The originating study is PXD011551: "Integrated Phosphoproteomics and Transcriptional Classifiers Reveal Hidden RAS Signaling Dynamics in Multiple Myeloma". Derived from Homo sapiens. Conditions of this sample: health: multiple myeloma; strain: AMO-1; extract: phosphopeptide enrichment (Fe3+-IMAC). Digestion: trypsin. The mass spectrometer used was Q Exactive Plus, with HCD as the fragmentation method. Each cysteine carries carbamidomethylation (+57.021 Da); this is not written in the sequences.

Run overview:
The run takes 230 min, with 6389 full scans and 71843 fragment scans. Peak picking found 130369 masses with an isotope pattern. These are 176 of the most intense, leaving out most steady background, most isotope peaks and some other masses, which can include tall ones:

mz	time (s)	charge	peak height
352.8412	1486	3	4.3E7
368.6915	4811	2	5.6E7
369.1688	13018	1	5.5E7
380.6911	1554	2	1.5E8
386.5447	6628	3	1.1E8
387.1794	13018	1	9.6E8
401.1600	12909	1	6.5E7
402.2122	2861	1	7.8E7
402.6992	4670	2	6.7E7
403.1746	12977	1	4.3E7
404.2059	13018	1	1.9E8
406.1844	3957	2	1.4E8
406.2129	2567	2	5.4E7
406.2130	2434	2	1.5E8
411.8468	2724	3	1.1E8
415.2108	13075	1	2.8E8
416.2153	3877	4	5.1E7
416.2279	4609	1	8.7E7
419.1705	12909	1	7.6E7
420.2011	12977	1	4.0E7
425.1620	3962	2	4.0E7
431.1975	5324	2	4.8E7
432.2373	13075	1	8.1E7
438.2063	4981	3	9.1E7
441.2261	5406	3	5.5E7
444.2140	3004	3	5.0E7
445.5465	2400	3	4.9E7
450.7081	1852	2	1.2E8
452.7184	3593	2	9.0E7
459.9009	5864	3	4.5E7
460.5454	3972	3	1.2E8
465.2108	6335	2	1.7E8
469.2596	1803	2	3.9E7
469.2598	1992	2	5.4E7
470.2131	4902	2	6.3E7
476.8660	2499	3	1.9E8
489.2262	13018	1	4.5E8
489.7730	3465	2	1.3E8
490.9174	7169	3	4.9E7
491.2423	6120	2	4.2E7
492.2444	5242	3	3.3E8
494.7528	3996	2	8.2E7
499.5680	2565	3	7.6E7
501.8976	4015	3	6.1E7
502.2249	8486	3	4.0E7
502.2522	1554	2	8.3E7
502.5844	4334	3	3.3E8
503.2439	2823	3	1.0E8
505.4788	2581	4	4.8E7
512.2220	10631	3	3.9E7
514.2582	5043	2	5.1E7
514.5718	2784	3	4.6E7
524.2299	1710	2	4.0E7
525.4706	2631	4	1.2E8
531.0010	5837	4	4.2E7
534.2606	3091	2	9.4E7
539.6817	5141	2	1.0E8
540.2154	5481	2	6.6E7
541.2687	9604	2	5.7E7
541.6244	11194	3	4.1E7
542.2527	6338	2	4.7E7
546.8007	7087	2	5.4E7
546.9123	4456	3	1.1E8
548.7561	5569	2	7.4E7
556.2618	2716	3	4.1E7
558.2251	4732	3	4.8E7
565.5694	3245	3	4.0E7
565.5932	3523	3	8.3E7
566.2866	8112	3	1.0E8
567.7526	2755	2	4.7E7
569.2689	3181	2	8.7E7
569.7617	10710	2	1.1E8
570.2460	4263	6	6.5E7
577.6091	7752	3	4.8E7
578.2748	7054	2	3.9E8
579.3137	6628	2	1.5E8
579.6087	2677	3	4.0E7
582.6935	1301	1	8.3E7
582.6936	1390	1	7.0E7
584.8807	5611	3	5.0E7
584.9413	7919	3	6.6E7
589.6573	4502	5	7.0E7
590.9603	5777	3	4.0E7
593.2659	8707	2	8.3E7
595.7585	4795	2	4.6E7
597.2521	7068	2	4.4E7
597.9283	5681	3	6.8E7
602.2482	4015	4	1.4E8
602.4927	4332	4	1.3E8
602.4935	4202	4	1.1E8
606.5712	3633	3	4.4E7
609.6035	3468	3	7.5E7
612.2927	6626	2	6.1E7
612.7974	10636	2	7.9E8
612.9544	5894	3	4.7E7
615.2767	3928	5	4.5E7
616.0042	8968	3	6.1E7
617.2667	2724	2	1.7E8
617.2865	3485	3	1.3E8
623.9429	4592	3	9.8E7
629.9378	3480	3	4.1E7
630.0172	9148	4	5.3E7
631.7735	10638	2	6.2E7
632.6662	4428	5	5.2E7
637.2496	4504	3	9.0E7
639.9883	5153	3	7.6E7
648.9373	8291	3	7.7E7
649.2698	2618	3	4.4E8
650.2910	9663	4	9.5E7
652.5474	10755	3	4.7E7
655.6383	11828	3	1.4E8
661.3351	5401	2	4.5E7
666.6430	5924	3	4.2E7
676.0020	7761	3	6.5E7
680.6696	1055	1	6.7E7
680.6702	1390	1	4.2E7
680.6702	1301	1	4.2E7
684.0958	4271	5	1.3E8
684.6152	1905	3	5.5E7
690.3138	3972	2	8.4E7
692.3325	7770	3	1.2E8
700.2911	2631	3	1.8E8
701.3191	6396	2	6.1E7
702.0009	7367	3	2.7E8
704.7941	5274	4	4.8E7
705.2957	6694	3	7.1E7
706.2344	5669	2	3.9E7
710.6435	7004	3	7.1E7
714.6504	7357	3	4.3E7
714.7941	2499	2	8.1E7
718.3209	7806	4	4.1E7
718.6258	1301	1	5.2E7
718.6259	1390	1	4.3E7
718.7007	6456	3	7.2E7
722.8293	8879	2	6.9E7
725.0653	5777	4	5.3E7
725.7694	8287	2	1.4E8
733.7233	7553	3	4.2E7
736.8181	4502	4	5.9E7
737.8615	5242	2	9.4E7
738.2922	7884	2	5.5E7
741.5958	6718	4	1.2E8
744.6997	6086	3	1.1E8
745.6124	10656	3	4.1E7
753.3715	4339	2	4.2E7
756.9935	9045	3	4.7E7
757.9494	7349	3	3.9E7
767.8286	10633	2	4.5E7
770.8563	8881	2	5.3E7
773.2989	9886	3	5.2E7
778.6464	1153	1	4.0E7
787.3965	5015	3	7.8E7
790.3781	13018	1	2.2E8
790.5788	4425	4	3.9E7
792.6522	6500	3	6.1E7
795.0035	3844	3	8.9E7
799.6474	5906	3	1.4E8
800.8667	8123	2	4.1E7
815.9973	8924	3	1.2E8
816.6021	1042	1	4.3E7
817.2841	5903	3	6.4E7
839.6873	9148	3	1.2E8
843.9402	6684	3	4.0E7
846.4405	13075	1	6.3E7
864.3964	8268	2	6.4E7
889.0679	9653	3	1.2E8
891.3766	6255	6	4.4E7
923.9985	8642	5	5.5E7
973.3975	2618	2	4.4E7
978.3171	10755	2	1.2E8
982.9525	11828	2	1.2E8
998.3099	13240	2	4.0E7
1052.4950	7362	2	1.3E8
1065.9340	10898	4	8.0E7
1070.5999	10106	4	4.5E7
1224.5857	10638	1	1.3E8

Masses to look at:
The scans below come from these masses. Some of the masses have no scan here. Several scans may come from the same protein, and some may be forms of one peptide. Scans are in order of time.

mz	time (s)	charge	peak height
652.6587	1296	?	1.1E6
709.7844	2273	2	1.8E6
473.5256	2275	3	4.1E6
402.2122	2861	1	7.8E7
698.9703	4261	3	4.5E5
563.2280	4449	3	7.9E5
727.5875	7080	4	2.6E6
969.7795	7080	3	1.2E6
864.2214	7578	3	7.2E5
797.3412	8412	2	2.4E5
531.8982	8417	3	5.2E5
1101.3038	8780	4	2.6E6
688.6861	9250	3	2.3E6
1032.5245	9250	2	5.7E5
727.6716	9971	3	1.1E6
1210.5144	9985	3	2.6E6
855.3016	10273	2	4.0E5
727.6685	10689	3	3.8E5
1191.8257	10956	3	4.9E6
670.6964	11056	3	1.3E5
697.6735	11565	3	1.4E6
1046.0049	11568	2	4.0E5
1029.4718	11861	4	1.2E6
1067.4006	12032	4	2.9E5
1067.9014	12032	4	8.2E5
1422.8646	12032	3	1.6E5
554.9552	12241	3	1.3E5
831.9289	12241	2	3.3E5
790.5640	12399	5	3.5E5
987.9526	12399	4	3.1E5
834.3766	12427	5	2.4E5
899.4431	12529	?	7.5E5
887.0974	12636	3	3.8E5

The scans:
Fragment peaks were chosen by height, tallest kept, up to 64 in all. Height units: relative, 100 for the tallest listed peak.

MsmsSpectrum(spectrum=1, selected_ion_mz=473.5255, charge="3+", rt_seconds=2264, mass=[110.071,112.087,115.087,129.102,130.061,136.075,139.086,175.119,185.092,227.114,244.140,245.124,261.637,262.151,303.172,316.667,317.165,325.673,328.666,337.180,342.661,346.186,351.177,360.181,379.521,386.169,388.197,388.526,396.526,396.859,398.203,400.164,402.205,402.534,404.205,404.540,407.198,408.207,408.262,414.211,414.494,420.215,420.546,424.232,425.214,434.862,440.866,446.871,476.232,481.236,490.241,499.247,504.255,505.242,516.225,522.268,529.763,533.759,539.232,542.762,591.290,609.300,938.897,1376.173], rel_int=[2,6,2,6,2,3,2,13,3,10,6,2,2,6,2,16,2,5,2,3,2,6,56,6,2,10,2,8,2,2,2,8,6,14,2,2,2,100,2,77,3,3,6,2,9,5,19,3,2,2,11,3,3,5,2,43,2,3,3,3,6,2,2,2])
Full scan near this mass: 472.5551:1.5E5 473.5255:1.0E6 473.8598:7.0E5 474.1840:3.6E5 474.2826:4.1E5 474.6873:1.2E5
Peaks accounted for: 175.119 = y(1) +R; 262.151 = y(2) +S; 425.214 = y(3) +Y; 522.268 = y(4) +P; 261.637 = y(4)^2; 244.140 = b(2) +SR; 245.124 = y(2)-NH3; 504.255 = y(4)-H2O; 505.242 = y(4)-NH3; 591.290 = y(5)-H3PO4; 539.232 = y(8)-H3PO4^2; 227.114 = b(2)-NH3; 316.667 = b(5)-H3PO4^2; 400.164 = b(6)-H3PO4^2; 440.866 = p-H3PO4^3; 112.087 = imm R-NH3; 136.075 = imm Y
Possible peptides:
#1 SRYS(+79.97)RS(+79.97)PYSR (prob. 98%)

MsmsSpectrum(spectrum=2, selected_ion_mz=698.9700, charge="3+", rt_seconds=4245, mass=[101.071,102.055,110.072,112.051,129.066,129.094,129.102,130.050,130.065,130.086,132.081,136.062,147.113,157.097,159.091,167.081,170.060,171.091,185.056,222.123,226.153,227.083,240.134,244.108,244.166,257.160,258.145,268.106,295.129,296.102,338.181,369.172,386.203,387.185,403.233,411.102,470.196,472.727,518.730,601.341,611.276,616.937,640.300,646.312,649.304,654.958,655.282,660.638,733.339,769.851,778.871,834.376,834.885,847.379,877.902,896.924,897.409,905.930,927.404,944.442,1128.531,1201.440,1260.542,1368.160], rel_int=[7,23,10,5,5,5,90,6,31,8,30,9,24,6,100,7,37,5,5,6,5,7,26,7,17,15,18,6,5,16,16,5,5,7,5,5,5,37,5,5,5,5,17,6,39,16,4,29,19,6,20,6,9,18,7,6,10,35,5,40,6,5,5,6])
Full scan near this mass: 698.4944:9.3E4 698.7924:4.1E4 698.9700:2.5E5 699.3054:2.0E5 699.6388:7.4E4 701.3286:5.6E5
Peaks accounted for: 147.113 = y(1) +K; 403.233 = y(3) +QQ; 646.312 = y(5) +NE; 733.339 = y(6) +S; 847.379 = y(7) +N; 944.442 = y(8) +P; 472.727 = y(8)^2; 1128.531 = y(10) +PS; 778.871 = y(14)^2; 244.108 = b(2) +WG; 411.102 = b(3) +S(+79.97); 129.102 = y(1)-H2O; 130.086 = y(1)-NH3; 257.160 = y(2)-H2O; 258.145 = y(2)-NH3; 386.203 = y(3)-NH3; 927.404 = y(8)-NH3; 834.376 = y(15)-NH3^2; 905.930 = y(17)-H3PO4^2; 101.071 = imm Q; 102.055 = imm E; 159.091 = imm W; 834.885 = y(15)-NH3^2 M+1
Possible peptides:
#1 WGS(+79.97)QGNRTPSPNSNEQQK (prob. 90%)
#2 WGSQGNRT(+79.97)PSPNSNEQQK (prob. 5%)

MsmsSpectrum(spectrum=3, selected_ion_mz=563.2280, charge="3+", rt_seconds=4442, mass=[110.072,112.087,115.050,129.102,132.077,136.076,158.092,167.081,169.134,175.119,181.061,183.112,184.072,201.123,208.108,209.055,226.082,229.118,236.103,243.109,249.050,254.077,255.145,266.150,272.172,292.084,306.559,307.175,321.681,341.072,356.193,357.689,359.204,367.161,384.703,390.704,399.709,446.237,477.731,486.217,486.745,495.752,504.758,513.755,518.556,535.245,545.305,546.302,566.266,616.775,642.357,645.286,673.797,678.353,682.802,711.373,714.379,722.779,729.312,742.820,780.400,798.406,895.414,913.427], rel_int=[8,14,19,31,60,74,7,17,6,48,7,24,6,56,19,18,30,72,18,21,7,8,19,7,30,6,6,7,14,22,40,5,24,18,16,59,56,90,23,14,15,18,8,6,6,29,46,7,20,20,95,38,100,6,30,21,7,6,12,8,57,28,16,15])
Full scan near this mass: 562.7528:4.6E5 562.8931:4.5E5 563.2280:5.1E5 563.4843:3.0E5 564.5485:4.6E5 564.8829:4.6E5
Peaks accounted for: 175.119 = y(1) +R; 566.266 = y(5); 722.779 = y(12)^2; 243.109 = b(2) +NQ; 158.092 = y(1)-NH3; 477.731 = y(8)-H3PO4^2; 535.245 = y(9)-H3PO4^2; 616.775 = y(10)-H3PO4^2; 645.286 = y(11)-H3PO4^2; 673.797 = y(12)-H3PO4^2; 226.082 = b(2)-NH3; 112.087 = imm R-NH3; 136.076 = imm Y
Possible peptides:
#1 NQGGYDRYS(+79.97)GGNYR at M+1 (prob. 55%)

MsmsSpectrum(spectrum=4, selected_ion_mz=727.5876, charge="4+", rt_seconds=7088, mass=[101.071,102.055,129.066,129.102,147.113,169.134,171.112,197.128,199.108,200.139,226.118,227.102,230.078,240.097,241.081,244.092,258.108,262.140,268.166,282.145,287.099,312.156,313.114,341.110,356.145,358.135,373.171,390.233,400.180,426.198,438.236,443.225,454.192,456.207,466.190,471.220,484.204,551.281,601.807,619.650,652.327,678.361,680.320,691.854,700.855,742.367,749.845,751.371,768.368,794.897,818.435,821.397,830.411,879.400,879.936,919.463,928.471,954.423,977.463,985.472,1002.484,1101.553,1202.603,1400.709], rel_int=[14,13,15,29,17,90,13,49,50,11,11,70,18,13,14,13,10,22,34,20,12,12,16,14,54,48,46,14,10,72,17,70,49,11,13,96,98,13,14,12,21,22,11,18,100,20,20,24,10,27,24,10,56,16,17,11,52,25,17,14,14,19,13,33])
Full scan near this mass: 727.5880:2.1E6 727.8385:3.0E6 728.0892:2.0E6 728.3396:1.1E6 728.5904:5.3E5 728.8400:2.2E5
Peaks accounted for: 147.113 = y(1) +K; 262.140 = y(2) +D; 390.233 = y(3) +K; 818.435 = y(7); 749.845 = y(13)^2; 879.400 = y(16)^2 +AST; 977.463 = y(18)^2 +PV; 129.066 = b(2) +AG; 244.092 = b(3) +D; 358.135 = b(4) +N; 471.220 = b(5) +I; 954.423 = b(9); 129.102 = y(1)-H2O; 1002.484 = y(9)-H3PO4; 1101.553 = y(10)-H3PO4; 551.281 = y(10)-H3PO4^2; 1202.603 = y(11)-H3PO4; 601.807 = y(11)-H3PO4^2; 652.327 = y(12)-H3PO4^2; 1400.709 = y(13)-H3PO4; 700.855 = y(13)-H3PO4^2; 751.371 = y(14)-H3PO4^2; 794.897 = y(15)-H3PO4^2; 830.411 = y(16)-H3PO4^2; 928.471 = y(18)-H3PO4^2; 341.110 = b(4)-NH3; 454.192 = b(5)-NH3; 101.071 = a(2); 443.225 = a(5); 169.134 = PV-CO internal; 171.112 = VA internal; 197.128 = PV internal; 199.108 = TP internal; 226.118 = QP internal; 227.102 = PE internal; 230.078 = DN internal; 240.097 = EQ-H2O internal; 258.108 = EQ internal; 268.166 = PVA internal; 287.099 = GDN internal; 356.145 = PEE internal; 400.180 = GDNI internal; 484.204 = PEEQ internal; 680.320 = PEEQPV internal; 102.055 = imm E
Possible peptides:
#1 AGDNIPEEQPVASTPTTVS(+79.97)DGENKKDK (prob. 99%)

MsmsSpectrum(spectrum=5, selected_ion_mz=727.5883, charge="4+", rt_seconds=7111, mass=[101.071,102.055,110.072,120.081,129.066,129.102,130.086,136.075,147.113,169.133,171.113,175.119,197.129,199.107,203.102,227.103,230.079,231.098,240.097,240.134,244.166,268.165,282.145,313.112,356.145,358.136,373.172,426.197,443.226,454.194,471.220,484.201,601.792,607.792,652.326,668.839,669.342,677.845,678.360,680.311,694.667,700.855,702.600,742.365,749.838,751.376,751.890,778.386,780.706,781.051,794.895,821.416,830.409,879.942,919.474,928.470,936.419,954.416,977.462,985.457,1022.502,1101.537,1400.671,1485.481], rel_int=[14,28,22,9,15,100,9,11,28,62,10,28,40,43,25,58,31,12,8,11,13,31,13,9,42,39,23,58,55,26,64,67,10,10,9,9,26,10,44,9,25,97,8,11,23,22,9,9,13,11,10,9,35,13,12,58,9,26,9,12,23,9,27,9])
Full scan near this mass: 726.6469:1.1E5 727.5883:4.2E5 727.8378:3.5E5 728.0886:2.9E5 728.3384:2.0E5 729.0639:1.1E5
Peaks accounted for: 147.113 = y(1) +K; 749.838 = y(13)^2; 977.462 = y(18)^2; 694.667 = y(19)^3 +Q; 129.066 = b(2) +AG; 358.136 = b(4) +DN; 471.220 = b(5) +I; 954.416 = b(9); 129.102 = y(1)-H2O; 130.086 = y(1)-NH3; 652.326 = y(12)-H3PO4^2; 700.855 = y(13)-H3PO4^2; 751.376 = y(14)-H3PO4^2; 794.895 = y(15)-H3PO4^2; 830.409 = y(16)-H3PO4^2; 879.942 = y(17)-H3PO4^2; 928.470 = y(18)-H3PO4^2; 454.194 = b(5)-NH3; 101.071 = a(2); 443.226 = a(5); 268.165 = PVA internal; 356.145 = PEE internal; 484.201 = PEEQ internal; 102.055 = imm E
Possible peptides:
#1 AGDNIPEEQPVASTPTTVS(+79.97)DGENKKDK (prob. 35%)
#2 AGDNIPEEQPVASTPT(+79.97)TVSDGENKKDK (prob. 35%)
#3 AGDNIPEEQPVASTPTT(+79.97)VSDGENKKDK (prob. 30%)

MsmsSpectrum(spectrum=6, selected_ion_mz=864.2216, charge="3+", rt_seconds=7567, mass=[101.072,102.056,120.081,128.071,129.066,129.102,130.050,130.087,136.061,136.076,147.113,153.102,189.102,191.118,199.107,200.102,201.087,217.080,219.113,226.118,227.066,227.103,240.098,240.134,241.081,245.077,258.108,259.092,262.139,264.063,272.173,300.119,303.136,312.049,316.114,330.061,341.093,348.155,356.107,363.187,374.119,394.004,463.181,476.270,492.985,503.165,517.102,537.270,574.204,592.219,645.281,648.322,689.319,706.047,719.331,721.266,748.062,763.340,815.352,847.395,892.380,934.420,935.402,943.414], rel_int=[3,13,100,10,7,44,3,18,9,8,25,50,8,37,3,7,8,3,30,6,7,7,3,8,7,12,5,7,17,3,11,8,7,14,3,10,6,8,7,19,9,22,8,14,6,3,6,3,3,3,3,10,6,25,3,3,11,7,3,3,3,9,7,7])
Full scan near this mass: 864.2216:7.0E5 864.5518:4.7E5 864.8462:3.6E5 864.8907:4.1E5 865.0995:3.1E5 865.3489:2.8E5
Peaks accounted for: none made
Possible peptides: none found

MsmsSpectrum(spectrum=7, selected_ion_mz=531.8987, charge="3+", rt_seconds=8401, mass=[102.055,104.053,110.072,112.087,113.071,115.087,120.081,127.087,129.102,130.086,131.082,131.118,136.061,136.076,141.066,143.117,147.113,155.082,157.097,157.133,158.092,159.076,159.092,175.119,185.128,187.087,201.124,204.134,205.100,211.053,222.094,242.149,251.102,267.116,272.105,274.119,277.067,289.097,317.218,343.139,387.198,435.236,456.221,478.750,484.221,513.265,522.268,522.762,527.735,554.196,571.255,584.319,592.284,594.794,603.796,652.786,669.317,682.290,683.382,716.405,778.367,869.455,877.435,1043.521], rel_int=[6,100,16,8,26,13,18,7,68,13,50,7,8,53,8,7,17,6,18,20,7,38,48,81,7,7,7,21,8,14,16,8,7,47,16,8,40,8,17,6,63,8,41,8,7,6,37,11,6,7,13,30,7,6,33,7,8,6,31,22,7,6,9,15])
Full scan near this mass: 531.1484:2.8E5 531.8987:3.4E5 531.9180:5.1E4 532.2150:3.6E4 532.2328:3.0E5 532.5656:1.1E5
Peaks accounted for: 175.119 = y(1) +R; 387.198 = y(3) +PD; 554.196 = y(4) +S(+79.97); 682.290 = y(5) +K; 484.221 = y(7)^2 +WV; 527.735 = y(8)^2 +S; 571.255 = y(9)^2 +S; 652.786 = y(10)^2 +Y; 159.076 = b(2) +GT; 158.092 = y(1)-NH3; 456.221 = y(4)-H3PO4; 584.319 = y(5)-H3PO4; 683.382 = y(6)-H3PO4; 869.455 = y(7)-H3PO4; 435.236 = y(7)-H3PO4^2; 478.750 = y(8)-H3PO4^2; 1043.521 = y(9)-H3PO4; 522.268 = y(9)-H3PO4^2; 669.317 = y(11)-H3PO4^2; 141.066 = b(2)-H2O; 272.105 = b(3)-H2O; 131.082 = a(2); 251.102 = YS internal; 274.119 = SW internal; 104.053 = imm M; 112.087 = imm R-NH3; 136.076 = imm Y; 159.092 = imm W
Possible peptides:
#1 GTMYSSWVKS(+79.97)PDR (prob. 99%)

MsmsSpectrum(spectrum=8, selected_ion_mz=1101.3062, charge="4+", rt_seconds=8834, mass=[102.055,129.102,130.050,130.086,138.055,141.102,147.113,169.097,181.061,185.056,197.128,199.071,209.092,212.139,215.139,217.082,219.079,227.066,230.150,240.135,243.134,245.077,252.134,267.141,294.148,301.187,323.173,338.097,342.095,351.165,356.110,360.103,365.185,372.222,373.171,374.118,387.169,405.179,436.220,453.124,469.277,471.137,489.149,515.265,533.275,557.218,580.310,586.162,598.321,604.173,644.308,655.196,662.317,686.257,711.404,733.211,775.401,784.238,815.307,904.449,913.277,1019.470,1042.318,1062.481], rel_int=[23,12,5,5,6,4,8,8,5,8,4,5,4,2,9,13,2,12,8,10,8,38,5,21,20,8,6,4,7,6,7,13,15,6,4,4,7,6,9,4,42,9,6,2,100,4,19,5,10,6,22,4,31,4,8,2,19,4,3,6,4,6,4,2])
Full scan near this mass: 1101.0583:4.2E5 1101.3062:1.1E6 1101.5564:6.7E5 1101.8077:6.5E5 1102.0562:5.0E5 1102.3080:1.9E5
Peaks accounted for: none made
Possible peptides: unassigned

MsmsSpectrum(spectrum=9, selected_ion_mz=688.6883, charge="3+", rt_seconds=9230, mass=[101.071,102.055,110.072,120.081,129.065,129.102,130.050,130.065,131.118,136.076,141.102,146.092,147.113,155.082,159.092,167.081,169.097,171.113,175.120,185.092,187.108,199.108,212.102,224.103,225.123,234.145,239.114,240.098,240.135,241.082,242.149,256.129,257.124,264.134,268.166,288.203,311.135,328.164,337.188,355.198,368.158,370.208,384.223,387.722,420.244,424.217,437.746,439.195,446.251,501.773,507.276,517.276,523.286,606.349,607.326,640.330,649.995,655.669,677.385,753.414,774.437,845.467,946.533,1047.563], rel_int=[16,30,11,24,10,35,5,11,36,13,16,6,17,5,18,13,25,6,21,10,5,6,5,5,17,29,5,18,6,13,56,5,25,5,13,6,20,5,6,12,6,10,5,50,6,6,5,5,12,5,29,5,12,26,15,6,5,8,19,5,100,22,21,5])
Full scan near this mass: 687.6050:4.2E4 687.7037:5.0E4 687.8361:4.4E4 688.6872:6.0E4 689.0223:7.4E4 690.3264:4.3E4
Peaks accounted for: 147.113 = y(1) +K; 234.145 = y(2) +S; 420.244 = y(4) +SV; 507.276 = y(5) +S; 606.349 = y(6) +V; 677.385 = y(7) +A; 774.437 = y(8) +P; 387.722 = y(8)^2; 845.467 = y(9) +A; 946.533 = y(10) +T; 1047.563 = y(11) +T; 242.149 = b(2) +LQ; 370.208 = b(3) +Q; 640.330 = b(6) +QAA; 753.414 = b(7) +L; 129.102 = y(1)-H2O; 607.326 = y(13)-H3PO4^2; 225.123 = b(2)-NH3; 141.102 = AP-CO internal; 169.097 = AP internal; 171.113 = AV internal; 187.108 = VS internal; 199.108 = PT internal; 240.135 = APA internal; 257.124 = QQ internal; 268.166 = PAV internal; 328.164 = QQA internal; 355.198 = PAVS internal; 384.223 = QAAL internal; 101.071 = imm Q
Possible peptides:
#1 LQQQAALS(+79.97)PTTAPAVSSVSK (prob. 90%)

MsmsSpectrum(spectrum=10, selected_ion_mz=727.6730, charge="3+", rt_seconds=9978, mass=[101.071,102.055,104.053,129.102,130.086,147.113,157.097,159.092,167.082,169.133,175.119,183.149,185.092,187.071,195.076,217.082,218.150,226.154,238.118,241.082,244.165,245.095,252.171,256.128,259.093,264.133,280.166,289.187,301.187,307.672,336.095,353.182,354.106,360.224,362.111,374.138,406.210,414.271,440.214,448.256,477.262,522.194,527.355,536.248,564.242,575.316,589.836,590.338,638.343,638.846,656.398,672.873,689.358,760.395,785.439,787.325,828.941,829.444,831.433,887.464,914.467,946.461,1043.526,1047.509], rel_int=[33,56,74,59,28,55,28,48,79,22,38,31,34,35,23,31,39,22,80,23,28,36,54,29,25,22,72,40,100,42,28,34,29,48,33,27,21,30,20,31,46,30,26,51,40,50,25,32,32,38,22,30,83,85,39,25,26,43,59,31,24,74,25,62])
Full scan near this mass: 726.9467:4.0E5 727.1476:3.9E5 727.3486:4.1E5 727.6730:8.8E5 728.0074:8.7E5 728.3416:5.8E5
Peaks accounted for: 147.113 = y(1) +K; 218.150 = y(2) +A; 289.187 = y(3) +A; 360.224 = y(4) +A; 575.316 = y(6) +SQ; 689.358 = y(7) +N; 760.395 = y(8) +A; 831.433 = y(9) +A; 946.461 = y(10) +D; 1047.509 = y(11) +T; 354.106 = b(3) +VSS(+79.97); 564.242 = b(5) +PL; 129.102 = y(1)-H2O; 130.086 = y(1)-NH3; 256.128 = b(3)-H3PO4; 336.095 = b(3)-H2O; 353.182 = b(4)-H3PO4; 536.248 = a(5); 440.214 = PSPSA internal; 101.071 = imm Q; 104.053 = imm M
Possible peptides:
#1 VSS(+79.97)PLPSPSAMTDAANSQAAAK (prob. 80%)
#2 VS(+79.97)SPLPSPSAMTDAANSQAAAK (prob. 5%)

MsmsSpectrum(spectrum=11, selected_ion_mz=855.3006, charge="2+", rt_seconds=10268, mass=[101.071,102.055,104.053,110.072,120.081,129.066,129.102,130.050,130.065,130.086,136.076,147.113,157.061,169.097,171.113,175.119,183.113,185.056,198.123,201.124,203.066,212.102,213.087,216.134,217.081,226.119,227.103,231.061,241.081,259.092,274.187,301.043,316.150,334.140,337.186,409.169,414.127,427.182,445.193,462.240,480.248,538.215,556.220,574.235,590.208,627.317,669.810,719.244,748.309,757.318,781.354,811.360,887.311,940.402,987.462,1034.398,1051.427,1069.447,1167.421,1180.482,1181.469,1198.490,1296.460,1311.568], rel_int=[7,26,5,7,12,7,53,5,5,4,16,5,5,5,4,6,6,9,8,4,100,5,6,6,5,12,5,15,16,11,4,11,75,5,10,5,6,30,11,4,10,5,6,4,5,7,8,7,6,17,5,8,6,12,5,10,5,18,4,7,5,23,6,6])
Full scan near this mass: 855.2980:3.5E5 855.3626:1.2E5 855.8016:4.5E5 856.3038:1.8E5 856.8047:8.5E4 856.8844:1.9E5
Peaks accounted for: 301.043 = y(2) +S(+79.97)D; 414.127 = y(3) +L; 216.134 = b(2) +KS; 480.248 = b(4) +TY; 627.317 = b(5) +F; 1167.421 = b(9); 1296.460 = b(10) +E; 203.066 = y(2)-H3PO4; 316.150 = y(3)-H3PO4; 445.193 = y(4)-H3PO4; 574.235 = y(5)-H3PO4; 198.123 = b(2)-H2O; 462.240 = b(4)-H2O; 811.360 = b(7)-H3PO4; 940.402 = b(8)-H3PO4; 1069.447 = b(9)-H3PO4; 1198.490 = b(10)-H3PO4; 1311.568 = b(11)-H3PO4; 241.081 = EE-H2O internal; 259.092 = EE internal; 102.055 = imm E; 120.081 = imm F; 136.076 = imm Y
Possible peptides:
#1 KSTYFS(+79.97)DEEELS(+79.97)D (prob. 98%)

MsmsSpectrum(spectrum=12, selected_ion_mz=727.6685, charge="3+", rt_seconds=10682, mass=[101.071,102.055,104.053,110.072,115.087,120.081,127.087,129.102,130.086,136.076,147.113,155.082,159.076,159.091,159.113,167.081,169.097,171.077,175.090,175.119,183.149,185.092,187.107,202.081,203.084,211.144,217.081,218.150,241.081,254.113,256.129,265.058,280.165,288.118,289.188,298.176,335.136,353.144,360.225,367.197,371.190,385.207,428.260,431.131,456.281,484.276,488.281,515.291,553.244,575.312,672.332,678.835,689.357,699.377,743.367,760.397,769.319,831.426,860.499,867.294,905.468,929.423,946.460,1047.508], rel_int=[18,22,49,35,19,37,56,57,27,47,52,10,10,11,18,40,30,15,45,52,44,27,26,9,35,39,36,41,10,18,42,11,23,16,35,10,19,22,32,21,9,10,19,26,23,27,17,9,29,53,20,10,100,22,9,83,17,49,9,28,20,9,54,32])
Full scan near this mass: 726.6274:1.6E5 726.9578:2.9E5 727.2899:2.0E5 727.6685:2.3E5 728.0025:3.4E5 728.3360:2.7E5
Peaks accounted for: 147.113 = y(1) +K; 218.150 = y(2) +A; 289.188 = y(3) +A; 360.225 = y(4) +A; 488.281 = y(5) +Q; 575.312 = y(6) +S; 689.357 = y(7) +N; 760.397 = y(8) +A; 831.426 = y(9) +A; 946.460 = y(10) +D; 1047.508 = y(11) +T; 187.107 = b(2) +VS; 371.190 = b(4) +SP; 484.276 = b(5) +L; 129.102 = y(1)-H2O; 130.086 = y(1)-NH3; 672.332 = y(7)-NH3; 743.367 = y(8)-NH3; 929.423 = y(10)-NH3; 169.097 = b(2)-H2O; 256.129 = b(3)-H2O; 905.468 = b(10)-H3PO4; 159.113 = a(2); 456.281 = a(5); 159.076 = SA internal; 167.081 = SP-H2O internal; 175.090 = AM-CO internal; 183.149 = PL-CO internal; 185.092 = SP internal; 202.081 = NS internal; 203.084 = AM internal; 211.144 = PL internal; 217.081 = TD internal; 265.058 = PS(+79.97) internal; 280.165 = SPL-H2O internal; 288.118 = TDA internal; 298.176 = SPL internal; 385.207 = SSPL internal; 101.071 = imm Q; 104.053 = imm M
Possible peptides:
#1 VSSPLPS(+79.97)PSAMTDAANSQAAAK (prob. 70%)
#2 VSSPLPSPS(+79.97)AMTDAANSQAAAK (prob. 25%)

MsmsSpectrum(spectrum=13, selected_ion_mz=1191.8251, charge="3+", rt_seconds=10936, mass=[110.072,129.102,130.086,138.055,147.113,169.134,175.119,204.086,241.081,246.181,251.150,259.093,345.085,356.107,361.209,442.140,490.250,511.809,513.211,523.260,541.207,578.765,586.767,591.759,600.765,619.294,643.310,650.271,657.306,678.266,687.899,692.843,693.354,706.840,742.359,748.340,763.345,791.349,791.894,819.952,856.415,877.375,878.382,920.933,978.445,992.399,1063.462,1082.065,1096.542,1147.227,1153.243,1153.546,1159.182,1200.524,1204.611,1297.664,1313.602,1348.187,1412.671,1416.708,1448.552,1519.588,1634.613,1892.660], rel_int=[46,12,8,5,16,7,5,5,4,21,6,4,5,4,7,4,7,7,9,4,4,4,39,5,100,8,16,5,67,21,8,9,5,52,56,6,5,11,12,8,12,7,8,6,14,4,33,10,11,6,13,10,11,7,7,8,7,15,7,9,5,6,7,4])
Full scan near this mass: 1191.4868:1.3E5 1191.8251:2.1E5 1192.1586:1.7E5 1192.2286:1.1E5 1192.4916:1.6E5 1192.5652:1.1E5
Peaks accounted for: none made
Possible peptides: unassigned

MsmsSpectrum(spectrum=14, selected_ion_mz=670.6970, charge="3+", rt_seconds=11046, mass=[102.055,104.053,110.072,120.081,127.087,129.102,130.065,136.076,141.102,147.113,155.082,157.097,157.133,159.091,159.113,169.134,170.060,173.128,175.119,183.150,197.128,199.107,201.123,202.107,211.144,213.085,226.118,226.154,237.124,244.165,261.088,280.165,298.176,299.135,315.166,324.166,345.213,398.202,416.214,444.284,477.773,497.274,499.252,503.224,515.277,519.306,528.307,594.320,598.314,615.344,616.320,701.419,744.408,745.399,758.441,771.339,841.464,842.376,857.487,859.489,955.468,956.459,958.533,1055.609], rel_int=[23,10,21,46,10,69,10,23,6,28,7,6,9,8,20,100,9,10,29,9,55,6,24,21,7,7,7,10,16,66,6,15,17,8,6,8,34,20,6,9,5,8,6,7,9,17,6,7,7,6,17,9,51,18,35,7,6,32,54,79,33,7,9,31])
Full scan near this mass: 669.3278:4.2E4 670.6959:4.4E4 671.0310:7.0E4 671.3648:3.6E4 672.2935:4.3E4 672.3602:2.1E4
Peaks accounted for: 147.113 = y(1) +K; 244.165 = y(2) +P; 345.213 = y(3) +T; 444.284 = y(4) +V; 701.419 = y(7) +GTV; 758.441 = y(8) +G; 859.489 = y(9) +T; 1055.609 = y(11) +PV; 528.307 = y(11)^2; 771.339 = b(6); 842.376 = b(7) +A; 955.468 = b(8) +L; 129.102 = y(1)-H2O; 226.154 = y(2)-H2O; 519.306 = y(11)-H2O^2; 744.408 = b(7)-H3PO4; 857.487 = b(8)-H3PO4; 477.773 = b(9)-H3PO4^2; 169.134 = PV-CO internal; 173.128 = VT-CO internal; 183.150 = LP-CO internal; 197.128 = PV internal; 199.107 = TP internal; 201.123 = VT internal; 211.144 = LP internal; 280.165 = PVT-H2O internal; 298.176 = PVT internal; 315.166 = VTGG internal; 120.081 = imm F
Possible peptides:
#1 KLS(+79.97)QSFALPVTGGTVVTPK (prob. 60%)
#2 KLSQS(+79.97)FALPVTGGTVVTPK (prob. 40%)

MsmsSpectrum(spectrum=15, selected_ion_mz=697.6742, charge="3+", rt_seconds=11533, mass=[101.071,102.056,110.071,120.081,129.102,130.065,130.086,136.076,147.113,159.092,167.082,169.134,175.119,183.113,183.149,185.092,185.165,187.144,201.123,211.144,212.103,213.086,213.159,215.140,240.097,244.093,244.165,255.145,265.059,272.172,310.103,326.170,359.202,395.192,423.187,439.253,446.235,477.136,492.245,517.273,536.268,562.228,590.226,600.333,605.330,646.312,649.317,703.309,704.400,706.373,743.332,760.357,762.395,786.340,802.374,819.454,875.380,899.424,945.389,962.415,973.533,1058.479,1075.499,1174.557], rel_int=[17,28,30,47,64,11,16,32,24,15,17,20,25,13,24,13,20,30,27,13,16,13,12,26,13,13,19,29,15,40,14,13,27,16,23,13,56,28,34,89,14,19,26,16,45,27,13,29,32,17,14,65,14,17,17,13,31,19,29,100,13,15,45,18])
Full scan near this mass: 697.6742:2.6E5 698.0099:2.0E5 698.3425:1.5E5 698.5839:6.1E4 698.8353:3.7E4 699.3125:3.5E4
Peaks accounted for: 175.119 = y(1) +R; 272.172 = y(2) +P; 359.202 = y(3) +S; 446.235 = y(4) +S; 517.273 = y(5) +A; 646.312 = y(6) +E; 760.357 = y(7) +N; 875.380 = y(8) +D; 962.415 = y(9) +S; 1075.499 = y(10) +L; 1174.557 = y(11) +V; 215.140 = b(2) +LT; 255.145 = y(2)-NH3; 743.332 = y(7)-NH3; 945.389 = y(9)-NH3; 1058.479 = y(10)-NH3; 706.373 = b(7)-H3PO4; 786.340 = b(7)-H2O; 819.454 = b(8)-H3PO4; 899.424 = b(8)-H2O; 187.144 = a(2); 167.082 = SP-H2O internal; 183.113 = LS-H2O internal; 185.092 = SP internal; 185.165 = IV-CO internal; 201.123 = LS internal; 213.086 = PD internal; 213.159 = IV internal; 244.093 = NE internal; 265.059 = PS(+79.97) internal; 326.170 = PDI internal; 439.253 = PDII internal; 477.136 = PS(+79.97)PD internal; 703.309 = PS(+79.97)PDII internal; 102.056 = imm E
Possible peptides:
#1 LTPS(+79.97)PDIIVLSDNEASSPR (prob. 90%)
#2 LT(+79.97)PSPDIIVLSDNEASSPR (prob. 5%)

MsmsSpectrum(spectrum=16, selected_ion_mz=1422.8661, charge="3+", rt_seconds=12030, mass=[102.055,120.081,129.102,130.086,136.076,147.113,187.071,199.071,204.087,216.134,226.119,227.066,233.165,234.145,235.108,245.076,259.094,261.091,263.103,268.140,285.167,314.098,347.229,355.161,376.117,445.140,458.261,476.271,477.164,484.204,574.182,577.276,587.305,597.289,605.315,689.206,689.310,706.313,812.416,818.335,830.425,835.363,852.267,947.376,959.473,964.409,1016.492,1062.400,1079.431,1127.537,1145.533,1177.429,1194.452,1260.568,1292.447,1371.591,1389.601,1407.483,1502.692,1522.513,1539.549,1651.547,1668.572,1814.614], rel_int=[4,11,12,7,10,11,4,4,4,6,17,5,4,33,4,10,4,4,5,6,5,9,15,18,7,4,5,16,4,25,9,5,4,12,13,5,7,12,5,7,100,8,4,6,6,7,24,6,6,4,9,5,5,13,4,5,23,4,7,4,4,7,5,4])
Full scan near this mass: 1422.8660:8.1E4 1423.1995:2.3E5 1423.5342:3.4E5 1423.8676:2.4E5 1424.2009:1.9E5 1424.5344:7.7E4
Peaks accounted for: 147.113 = y(1) +K; 234.145 = y(2) +S; 347.229 = y(3) +I; 476.271 = y(4) +E; 605.315 = y(5) +E; 830.425 = y(7) +PQ; 959.473 = y(8) +E; 1016.492 = y(9) +G; 1145.533 = y(10) +E; 1260.568 = y(11) +D; 1389.601 = y(12) +E; 1502.692 = y(13) +I; 285.167 = b(2) +QR; 577.276 = b(4) +EY; 706.313 = b(5) +E; 835.363 = b(6) +E; 964.409 = b(7) +E; 1079.431 = b(8) +D; 1194.452 = b(9) +D; 1539.549 = b(12) +DDD; 1668.572 = b(13) +E; 129.102 = y(1)-H2O; 130.086 = y(1)-NH3; 216.134 = y(2)-H2O; 458.261 = y(4)-H2O; 587.305 = y(5)-H2O; 812.416 = y(7)-H2O; 1127.537 = y(10)-H2O; 1371.591 = y(12)-H2O; 268.140 = b(2)-NH3; 818.335 = b(6)-NH3; 947.376 = b(7)-NH3; 1062.400 = b(8)-NH3; 1177.429 = b(9)-NH3; 1292.447 = b(10)-NH3; 1407.483 = b(11)-NH3; 1522.513 = b(12)-NH3; 1651.547 = b(13)-NH3; 1814.614 = b(14)-NH3; 187.071 = EG internal; 226.119 = PQ internal; 227.066 = ED-H2O internal; 235.108 = DF-CO internal; 245.076 = ED internal; 259.094 = EE internal; 261.091 = EM internal; 263.103 = DF internal; 355.161 = EPQ internal; 376.117 = MED internal; 484.204 = EPQE internal; 597.289 = PQEEI internal; 102.055 = imm E; 120.081 = imm F; 136.076 = imm Y
Possible peptides:
#1 QREYEEEDDDDDEYDS(+79.97)EMEDFIEDEGEPQEEISK (prob. 98%)

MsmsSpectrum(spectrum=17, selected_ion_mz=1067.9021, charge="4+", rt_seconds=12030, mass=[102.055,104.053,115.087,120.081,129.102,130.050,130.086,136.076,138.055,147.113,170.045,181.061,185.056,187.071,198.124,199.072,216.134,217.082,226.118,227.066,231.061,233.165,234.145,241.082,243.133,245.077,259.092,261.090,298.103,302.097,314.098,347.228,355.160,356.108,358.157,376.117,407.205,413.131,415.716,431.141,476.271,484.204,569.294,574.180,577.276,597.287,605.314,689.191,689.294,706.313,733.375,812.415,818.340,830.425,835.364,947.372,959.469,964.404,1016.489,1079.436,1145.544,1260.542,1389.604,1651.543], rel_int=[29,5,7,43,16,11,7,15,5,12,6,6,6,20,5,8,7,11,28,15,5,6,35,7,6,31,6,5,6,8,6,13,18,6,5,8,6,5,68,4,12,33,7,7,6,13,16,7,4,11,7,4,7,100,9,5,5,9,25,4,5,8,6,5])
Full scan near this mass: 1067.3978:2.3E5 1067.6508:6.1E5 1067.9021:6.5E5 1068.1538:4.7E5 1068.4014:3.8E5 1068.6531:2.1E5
Peaks accounted for: 147.113 = y(1) +K; 234.145 = y(2) +S; 347.228 = y(3) +I; 476.271 = y(4) +E; 605.314 = y(5) +E; 733.375 = y(6) +Q; 830.425 = y(7) +P; 415.716 = y(7)^2; 959.469 = y(8) +E; 1016.489 = y(9) +G; 1145.544 = y(10) +E; 1389.604 = y(12) +ED; 577.276 = b(4); 706.313 = b(5) +E; 835.364 = b(6) +E; 964.404 = b(7) +E; 1079.436 = b(8) +D; 129.102 = y(1)-H2O; 130.086 = y(1)-NH3; 216.134 = y(2)-H2O; 812.415 = y(7)-H2O; 407.205 = y(7)-NH3^2; 689.294 = b(5)-NH3; 818.340 = b(6)-NH3; 947.372 = b(7)-NH3; 1651.543 = b(13)-NH3; 187.071 = EG internal; 198.124 = PQ-CO internal; 217.082 = ED-CO internal; 226.118 = PQ internal; 227.066 = ED-H2O internal; 231.061 = DD internal; 241.082 = EE-H2O internal; 243.133 = IE internal; 245.077 = ED internal; 259.092 = EE internal; 261.090 = EM internal; 302.097 = DEG internal; 355.160 = EPQ internal; 376.117 = MED internal; 431.141 = EDEG internal; 484.204 = EPQE internal; 597.287 = PQEEI internal; 102.055 = imm E; 104.053 = imm M; 120.081 = imm F; 136.076 = imm Y
Possible peptides:
#1 QREYEEEDDDDDEYDS(+79.97)EMEDFIEDEGEPQEEISK at M+2 (prob. 90%)
#2 QREYEEEDDDDDEY(+79.97)DSEMEDFIEDEGEPQEEISK at M+2 (prob. 5%)

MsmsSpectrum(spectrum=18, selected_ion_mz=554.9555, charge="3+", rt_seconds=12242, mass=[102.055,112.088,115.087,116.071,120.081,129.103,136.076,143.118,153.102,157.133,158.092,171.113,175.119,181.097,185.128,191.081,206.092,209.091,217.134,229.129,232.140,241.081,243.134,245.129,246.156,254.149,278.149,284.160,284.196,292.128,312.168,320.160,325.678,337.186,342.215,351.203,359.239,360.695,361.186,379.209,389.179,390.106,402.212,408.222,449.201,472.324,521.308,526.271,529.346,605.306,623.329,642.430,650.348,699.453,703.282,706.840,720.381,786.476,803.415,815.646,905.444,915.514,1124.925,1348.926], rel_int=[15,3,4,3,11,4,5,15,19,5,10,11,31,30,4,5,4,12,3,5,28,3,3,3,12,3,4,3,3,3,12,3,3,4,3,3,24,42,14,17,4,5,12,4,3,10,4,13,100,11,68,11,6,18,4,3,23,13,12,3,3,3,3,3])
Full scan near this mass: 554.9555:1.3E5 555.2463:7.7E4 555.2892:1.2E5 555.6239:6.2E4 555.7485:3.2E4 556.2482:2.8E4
Peaks accounted for: 175.119 = y(1) +R; 246.156 = y(2) +A; 359.239 = y(3) +L; 472.324 = y(4) +L; 529.346 = y(5) +G; 642.430 = y(6) +L; 699.453 = y(7) +G; 786.476 = y(8) +S; 185.128 = b(2) +AL; 158.092 = y(1)-NH3; 229.129 = y(2)-NH3; 342.215 = y(3)-NH3; 254.149 = b(3)-H3PO4; 351.203 = b(4)-H3PO4; 408.222 = b(5)-H3PO4; 521.308 = b(6)-H3PO4; 650.348 = b(7)-H3PO4; 157.133 = a(2); 284.196 = LGL internal; 102.055 = imm E; 112.088 = imm R-NH3
Possible peptides:
#1 ALS(+79.97)PGLEESGLGLLAR (prob. 99%)

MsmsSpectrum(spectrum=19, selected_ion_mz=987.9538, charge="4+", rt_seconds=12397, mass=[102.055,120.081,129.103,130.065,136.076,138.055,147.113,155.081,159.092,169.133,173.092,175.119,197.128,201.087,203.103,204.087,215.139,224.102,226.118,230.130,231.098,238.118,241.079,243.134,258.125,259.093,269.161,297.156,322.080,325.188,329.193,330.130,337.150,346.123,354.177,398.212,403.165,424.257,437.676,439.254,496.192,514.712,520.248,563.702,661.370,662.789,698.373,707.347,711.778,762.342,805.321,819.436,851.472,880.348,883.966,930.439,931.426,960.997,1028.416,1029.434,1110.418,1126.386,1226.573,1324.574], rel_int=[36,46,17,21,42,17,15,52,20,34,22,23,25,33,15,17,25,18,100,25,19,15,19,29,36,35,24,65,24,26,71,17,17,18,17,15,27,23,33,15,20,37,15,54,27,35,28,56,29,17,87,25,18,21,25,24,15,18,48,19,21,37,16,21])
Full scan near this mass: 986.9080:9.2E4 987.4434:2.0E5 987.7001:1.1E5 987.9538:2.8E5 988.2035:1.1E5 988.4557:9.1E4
Peaks accounted for: 175.119 = y(1) +R; 329.193 = y(3) +PG; 496.192 = y(4) +S(+79.97); 805.321 = y(7) +PPD; 403.165 = y(7)^2; 1126.386 = y(10) +PGS(+79.97); 563.702 = y(10)^2; 711.778 = y(14)^2; 258.125 = b(2) +WA; 398.212 = y(4)-H3PO4; 346.123 = y(6)-NH3^2; 707.347 = y(7)-H3PO4; 354.177 = y(7)-H3PO4^2; 437.676 = y(8)-H3PO4^2; 1028.416 = y(10)-H3PO4; 514.712 = y(10)-H3PO4^2; 1324.574 = y(14)-H3PO4; 662.789 = y(14)-H3PO4^2; 230.130 = a(2); 155.081 = PG internal; 169.133 = PV-CO internal; 173.092 = AT internal; 197.128 = PV internal; 201.087 = AE internal; 215.139 = LE-CO internal; 226.118 = PGA internal; 231.098 = EE-CO internal; 243.134 = LE internal; 259.093 = EE internal; 297.156 = PGAA internal; 322.080 = PGS(+79.97) internal; 325.188 = APVG internal; 330.130 = EEA internal; 424.257 = PVGAV internal; 102.055 = imm E; 120.081 = imm F; 159.092 = imm W
Possible peptides:
#1 WAPVGAVAEARPGATAFLEEATAEEPGAAPGS(+79.97)PPDS(+79.97)PGR at M+2 (prob. 60%)

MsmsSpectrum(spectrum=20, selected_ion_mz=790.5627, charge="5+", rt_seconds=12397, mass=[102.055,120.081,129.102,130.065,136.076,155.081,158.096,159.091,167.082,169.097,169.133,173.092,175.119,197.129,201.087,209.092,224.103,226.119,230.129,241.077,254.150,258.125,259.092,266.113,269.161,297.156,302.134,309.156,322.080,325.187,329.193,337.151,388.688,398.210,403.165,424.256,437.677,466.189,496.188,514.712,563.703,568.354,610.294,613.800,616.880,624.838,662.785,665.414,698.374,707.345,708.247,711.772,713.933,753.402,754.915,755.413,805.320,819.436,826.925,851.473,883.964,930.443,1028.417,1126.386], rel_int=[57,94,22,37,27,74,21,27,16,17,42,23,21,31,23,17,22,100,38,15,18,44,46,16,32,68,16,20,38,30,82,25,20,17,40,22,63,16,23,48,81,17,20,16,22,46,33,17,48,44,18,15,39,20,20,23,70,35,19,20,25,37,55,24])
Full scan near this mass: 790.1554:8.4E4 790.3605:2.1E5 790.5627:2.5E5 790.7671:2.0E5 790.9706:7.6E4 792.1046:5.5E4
Peaks accounted for: 175.119 = y(1) +R; 329.193 = y(3) +PG; 496.188 = y(4) +S(+79.97); 805.320 = y(7) +PPD; 403.165 = y(7)^2; 1126.386 = y(10) +PGS(+79.97); 563.703 = y(10)^2; 711.772 = y(14)^2; 258.125 = b(2) +WA; 753.402 = b(16)^2; 826.925 = b(17)^2 +F; 398.210 = y(4)-H3PO4; 610.294 = y(6)-H3PO4; 707.345 = y(7)-H3PO4; 437.677 = y(8)-H3PO4^2; 466.189 = y(9)-H3PO4^2; 1028.417 = y(10)-H3PO4; 514.712 = y(10)-H3PO4^2; 662.785 = y(14)-H3PO4^2; 230.129 = a(2); 155.081 = PG internal; 169.097 = AP internal; 169.133 = PV-CO internal; 173.092 = AT internal; 197.129 = PV internal; 201.087 = AE internal; 226.119 = PGA internal; 254.150 = PVG internal; 259.092 = EE internal; 297.156 = PGAA internal; 302.134 = EAT internal; 322.080 = PGS(+79.97) internal; 325.187 = APVG internal; 424.256 = PVGAV internal; 102.055 = imm E; 120.081 = imm F; 159.091 = imm W
Possible peptides:
#1 WAPVGAVAEARPGATAFLEEATAEEPGAAPGS(+79.97)PPDS(+79.97)PGR at M+2 (prob. 90%)

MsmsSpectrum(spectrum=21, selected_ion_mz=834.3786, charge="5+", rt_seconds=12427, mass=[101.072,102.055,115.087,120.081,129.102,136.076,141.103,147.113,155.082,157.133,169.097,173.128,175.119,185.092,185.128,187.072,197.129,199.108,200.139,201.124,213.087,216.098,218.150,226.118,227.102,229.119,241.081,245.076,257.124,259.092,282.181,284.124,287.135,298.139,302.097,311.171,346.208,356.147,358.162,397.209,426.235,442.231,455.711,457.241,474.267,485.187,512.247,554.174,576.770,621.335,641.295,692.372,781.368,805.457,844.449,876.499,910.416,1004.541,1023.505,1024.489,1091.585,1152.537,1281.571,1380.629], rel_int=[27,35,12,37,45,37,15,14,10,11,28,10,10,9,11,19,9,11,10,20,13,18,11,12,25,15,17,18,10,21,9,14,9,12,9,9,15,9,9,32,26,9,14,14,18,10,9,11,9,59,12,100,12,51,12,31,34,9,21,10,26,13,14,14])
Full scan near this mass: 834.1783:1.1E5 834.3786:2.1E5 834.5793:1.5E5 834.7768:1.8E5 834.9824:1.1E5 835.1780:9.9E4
Peaks accounted for: 147.113 = y(1) +K; 218.150 = y(2) +A; 346.208 = y(3) +Q; 474.267 = y(4) +Q; 621.335 = y(5) +F; 311.171 = y(5)^2; 692.372 = y(6) +A; 805.457 = y(7) +I; 876.499 = y(8) +A; 1004.541 = y(9) +Q; 1091.585 = y(10) +S; 844.449 = y(16)^2; 200.139 = b(2) +KA; 426.235 = b(4) +PE; 781.368 = b(7) +PEE; 910.416 = b(8) +E; 455.711 = b(8)^2; 1023.505 = b(9) +I; 512.247 = b(9)^2; 1152.537 = b(10) +E; 576.770 = b(10)^2; 1281.571 = b(11) +E; 641.295 = b(11)^2; 129.102 = y(1)-H2O; 201.124 = y(2)-NH3; 457.241 = y(4)-NH3; 141.103 = AP-CO internal; 157.133 = AL-CO internal; 169.097 = AP internal; 185.092 = DP-CO internal; 185.128 = AL internal; 187.072 = EG internal; 199.108 = PE-CO internal; 213.087 = DP internal; 216.098 = SQ internal; 227.102 = PE internal; 229.119 = EV internal; 241.081 = EE-H2O internal; 245.076 = ED internal; 257.124 = QQ internal; 259.092 = EE internal; 282.181 = PAL internal; 284.124 = DPA internal; 287.135 = SQA internal; 298.139 = APE internal; 302.097 = DEG internal; 356.147 = EPE internal; 358.162 = EEV internal; 397.209 = DPAL internal; 485.187 = EPEE internal; 101.072 = imm Q; 102.055 = imm E; 120.081 = imm F
Possible peptides:
#1 KAPEPEEEIEEVEES(+79.97)EDEGEDPALDSLSQAIAFQQAK at M+1 (prob. 75%)
#2 KAPEPEEEIEEVEESEDEGEDPALDS(+79.97)LSQAIAFQQAK at M+1 (prob. 20%)

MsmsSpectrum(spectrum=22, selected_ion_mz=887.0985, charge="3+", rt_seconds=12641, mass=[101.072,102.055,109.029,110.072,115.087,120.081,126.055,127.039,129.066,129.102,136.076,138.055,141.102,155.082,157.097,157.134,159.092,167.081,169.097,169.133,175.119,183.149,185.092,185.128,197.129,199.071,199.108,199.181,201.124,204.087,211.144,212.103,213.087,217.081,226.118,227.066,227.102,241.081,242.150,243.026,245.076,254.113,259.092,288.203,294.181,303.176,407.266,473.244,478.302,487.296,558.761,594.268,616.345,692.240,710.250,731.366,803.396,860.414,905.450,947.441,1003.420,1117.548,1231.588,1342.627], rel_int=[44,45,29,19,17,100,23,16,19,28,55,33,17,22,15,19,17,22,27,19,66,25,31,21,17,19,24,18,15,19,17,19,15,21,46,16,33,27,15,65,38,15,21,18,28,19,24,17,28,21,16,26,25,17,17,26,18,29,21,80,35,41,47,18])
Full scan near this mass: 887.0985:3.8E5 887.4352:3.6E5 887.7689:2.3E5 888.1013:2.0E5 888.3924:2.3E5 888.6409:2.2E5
Peaks accounted for: 175.119 = y(1) +R; 303.176 = y(2) +Q; 487.296 = y(4) +AL; 616.345 = y(5) +E; 731.366 = y(6) +D; 860.414 = y(7) +E; 947.441 = y(8) +S; 1117.548 = y(10) +GL; 1231.588 = y(11) +N; 710.250 = b(6); 1003.420 = b(9) +PPV; 1342.627 = y(12)-NH3; 167.081 = b(2)-H3PO4; 254.113 = b(3)-H3PO4; 692.240 = b(6)-H2O; 905.450 = b(9)-H3PO4; 294.181 = PPV internal; 407.266 = PPVI internal; 478.302 = PPVIA internal; 101.072 = imm Q; 102.055 = imm E; 159.092 = imm W
Possible peptides:
#1 S(+79.97)PSWTAPPVIALQNGLSEDEALQR (prob. 50%)
#2 SPS(+79.97)WTAPPVIALQNGLSEDEALQR (prob. 35%)
#3 SPSWT(+79.97)APPVIALQNGLSEDEALQR (prob. 10%)

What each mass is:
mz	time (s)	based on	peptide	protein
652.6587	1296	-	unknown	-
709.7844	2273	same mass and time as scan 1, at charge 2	SRYS(+79.97)RS(+79.97)PYSR	SRSF8
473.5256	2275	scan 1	SRYS(+79.97)RS(+79.97)PYSR	SRSF8
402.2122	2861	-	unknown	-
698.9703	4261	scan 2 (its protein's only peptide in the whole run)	WGS(+79.97)QGNRTPSPNSNEQQK (site uncertain)	DEF6 (rests on one peptide)
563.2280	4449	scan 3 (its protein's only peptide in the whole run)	NQGGYDRYS(+79.97)GGNYR at M+1 (uncertain)	RBM3, if the peptide is right (rests on one peptide)
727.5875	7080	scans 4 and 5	AGDNIPEEQPVASTPTTVS(+79.97)DGENKKDK	TMX2
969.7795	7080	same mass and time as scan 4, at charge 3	AGDNIPEEQPVASTPTTVS(+79.97)DGENKKDK	TMX2
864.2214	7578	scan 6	unknown	-
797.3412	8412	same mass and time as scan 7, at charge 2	GTMYSSWVKS(+79.97)PDR	KMT2E
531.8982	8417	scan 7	GTMYSSWVKS(+79.97)PDR	KMT2E
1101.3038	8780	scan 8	unknown	-
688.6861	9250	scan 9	LQQQAALS(+79.97)PTTAPAVSSVSK	GATAD2B
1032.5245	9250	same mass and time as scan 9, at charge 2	LQQQAALS(+79.97)PTTAPAVSSVSK	GATAD2B
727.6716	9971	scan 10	VSS(+79.97)PLPSPSAMTDAANSQAAAK (site uncertain)	GATAD2B
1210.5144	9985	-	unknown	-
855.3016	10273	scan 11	KSTYFS(+79.97)DEEELS(+79.97)D	ZCRB1
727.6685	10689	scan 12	VSSPLPS(+79.97)PSAMTDAANSQAAAK (site uncertain)	GATAD2B
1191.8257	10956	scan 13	unknown	-
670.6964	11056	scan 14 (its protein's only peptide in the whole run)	KLS(+79.97)QSFALPVTGGTVVTPK (site uncertain)	RUNDC1 (rests on one peptide)
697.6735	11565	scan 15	LTPS(+79.97)PDIIVLSDNEASSPR (site uncertain)	GATAD2B
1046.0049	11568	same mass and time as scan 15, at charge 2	LTPS(+79.97)PDIIVLSDNEASSPR (site uncertain)	GATAD2B
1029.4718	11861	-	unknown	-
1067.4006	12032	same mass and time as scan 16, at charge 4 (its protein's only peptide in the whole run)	QREYEEEDDDDDEYDS(+79.97)EMEDFIEDEGEPQEEISK	SPTY2D1 (rests on one peptide)
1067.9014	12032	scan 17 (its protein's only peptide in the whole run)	QREYEEEDDDDDEYDS(+79.97)EMEDFIEDEGEPQEEISK at M+2 (site uncertain)	SPTY2D1 (rests on one peptide)
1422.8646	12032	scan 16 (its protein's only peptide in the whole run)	QREYEEEDDDDDEYDS(+79.97)EMEDFIEDEGEPQEEISK	SPTY2D1 (rests on one peptide)
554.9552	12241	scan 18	ALS(+79.97)PGLEESGLGLLAR	TNRC18
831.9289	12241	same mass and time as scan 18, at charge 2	ALS(+79.97)PGLEESGLGLLAR	TNRC18
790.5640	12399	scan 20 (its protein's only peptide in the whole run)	WAPVGAVAEARPGATAFLEEATAEEPGAAPGS(+79.97)PPDS(+79.97)PGR at M+2	RUNDC1 (rests on one peptide)
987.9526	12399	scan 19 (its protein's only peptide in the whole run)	WAPVGAVAEARPGATAFLEEATAEEPGAAPGS(+79.97)PPDS(+79.97)PGR at M+2 (uncertain)	RUNDC1, if the peptide is right (rests on one peptide)
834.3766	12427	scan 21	KAPEPEEEIEEVEES(+79.97)EDEGEDPALDSLSQAIAFQQAK at M+1 (site uncertain)	ZCRB1
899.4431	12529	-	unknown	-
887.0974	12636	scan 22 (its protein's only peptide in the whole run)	S(+79.97)PSWTAPPVIALQNGLSEDEALQR (site uncertain)	ZFAND2B (rests on one peptide)

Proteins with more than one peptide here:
- Scans 9, 10, 12 and 15: 3 peptides of Transcriptional repressor p66-beta (GATAD2B, Q8WXI9). These scans cover residues 119-137, 332-353 and 479-498 of its 593 residues.
- Scans 11 and 21: 2 peptides of Zinc finger CCHC-type and RNA-binding motif-containing protein 1 (ZCRB1, Q8TBF4). These scans cover residues 141-177 and 205-217 of its 217 residues.
- Scans 14 and 20: 2 peptides of RUN domain-containing protein 1 (RUNDC1, Q96C34). These scans cover residues 40-78 and 495-513 of its 613 residues. Scan 19 may belong here too.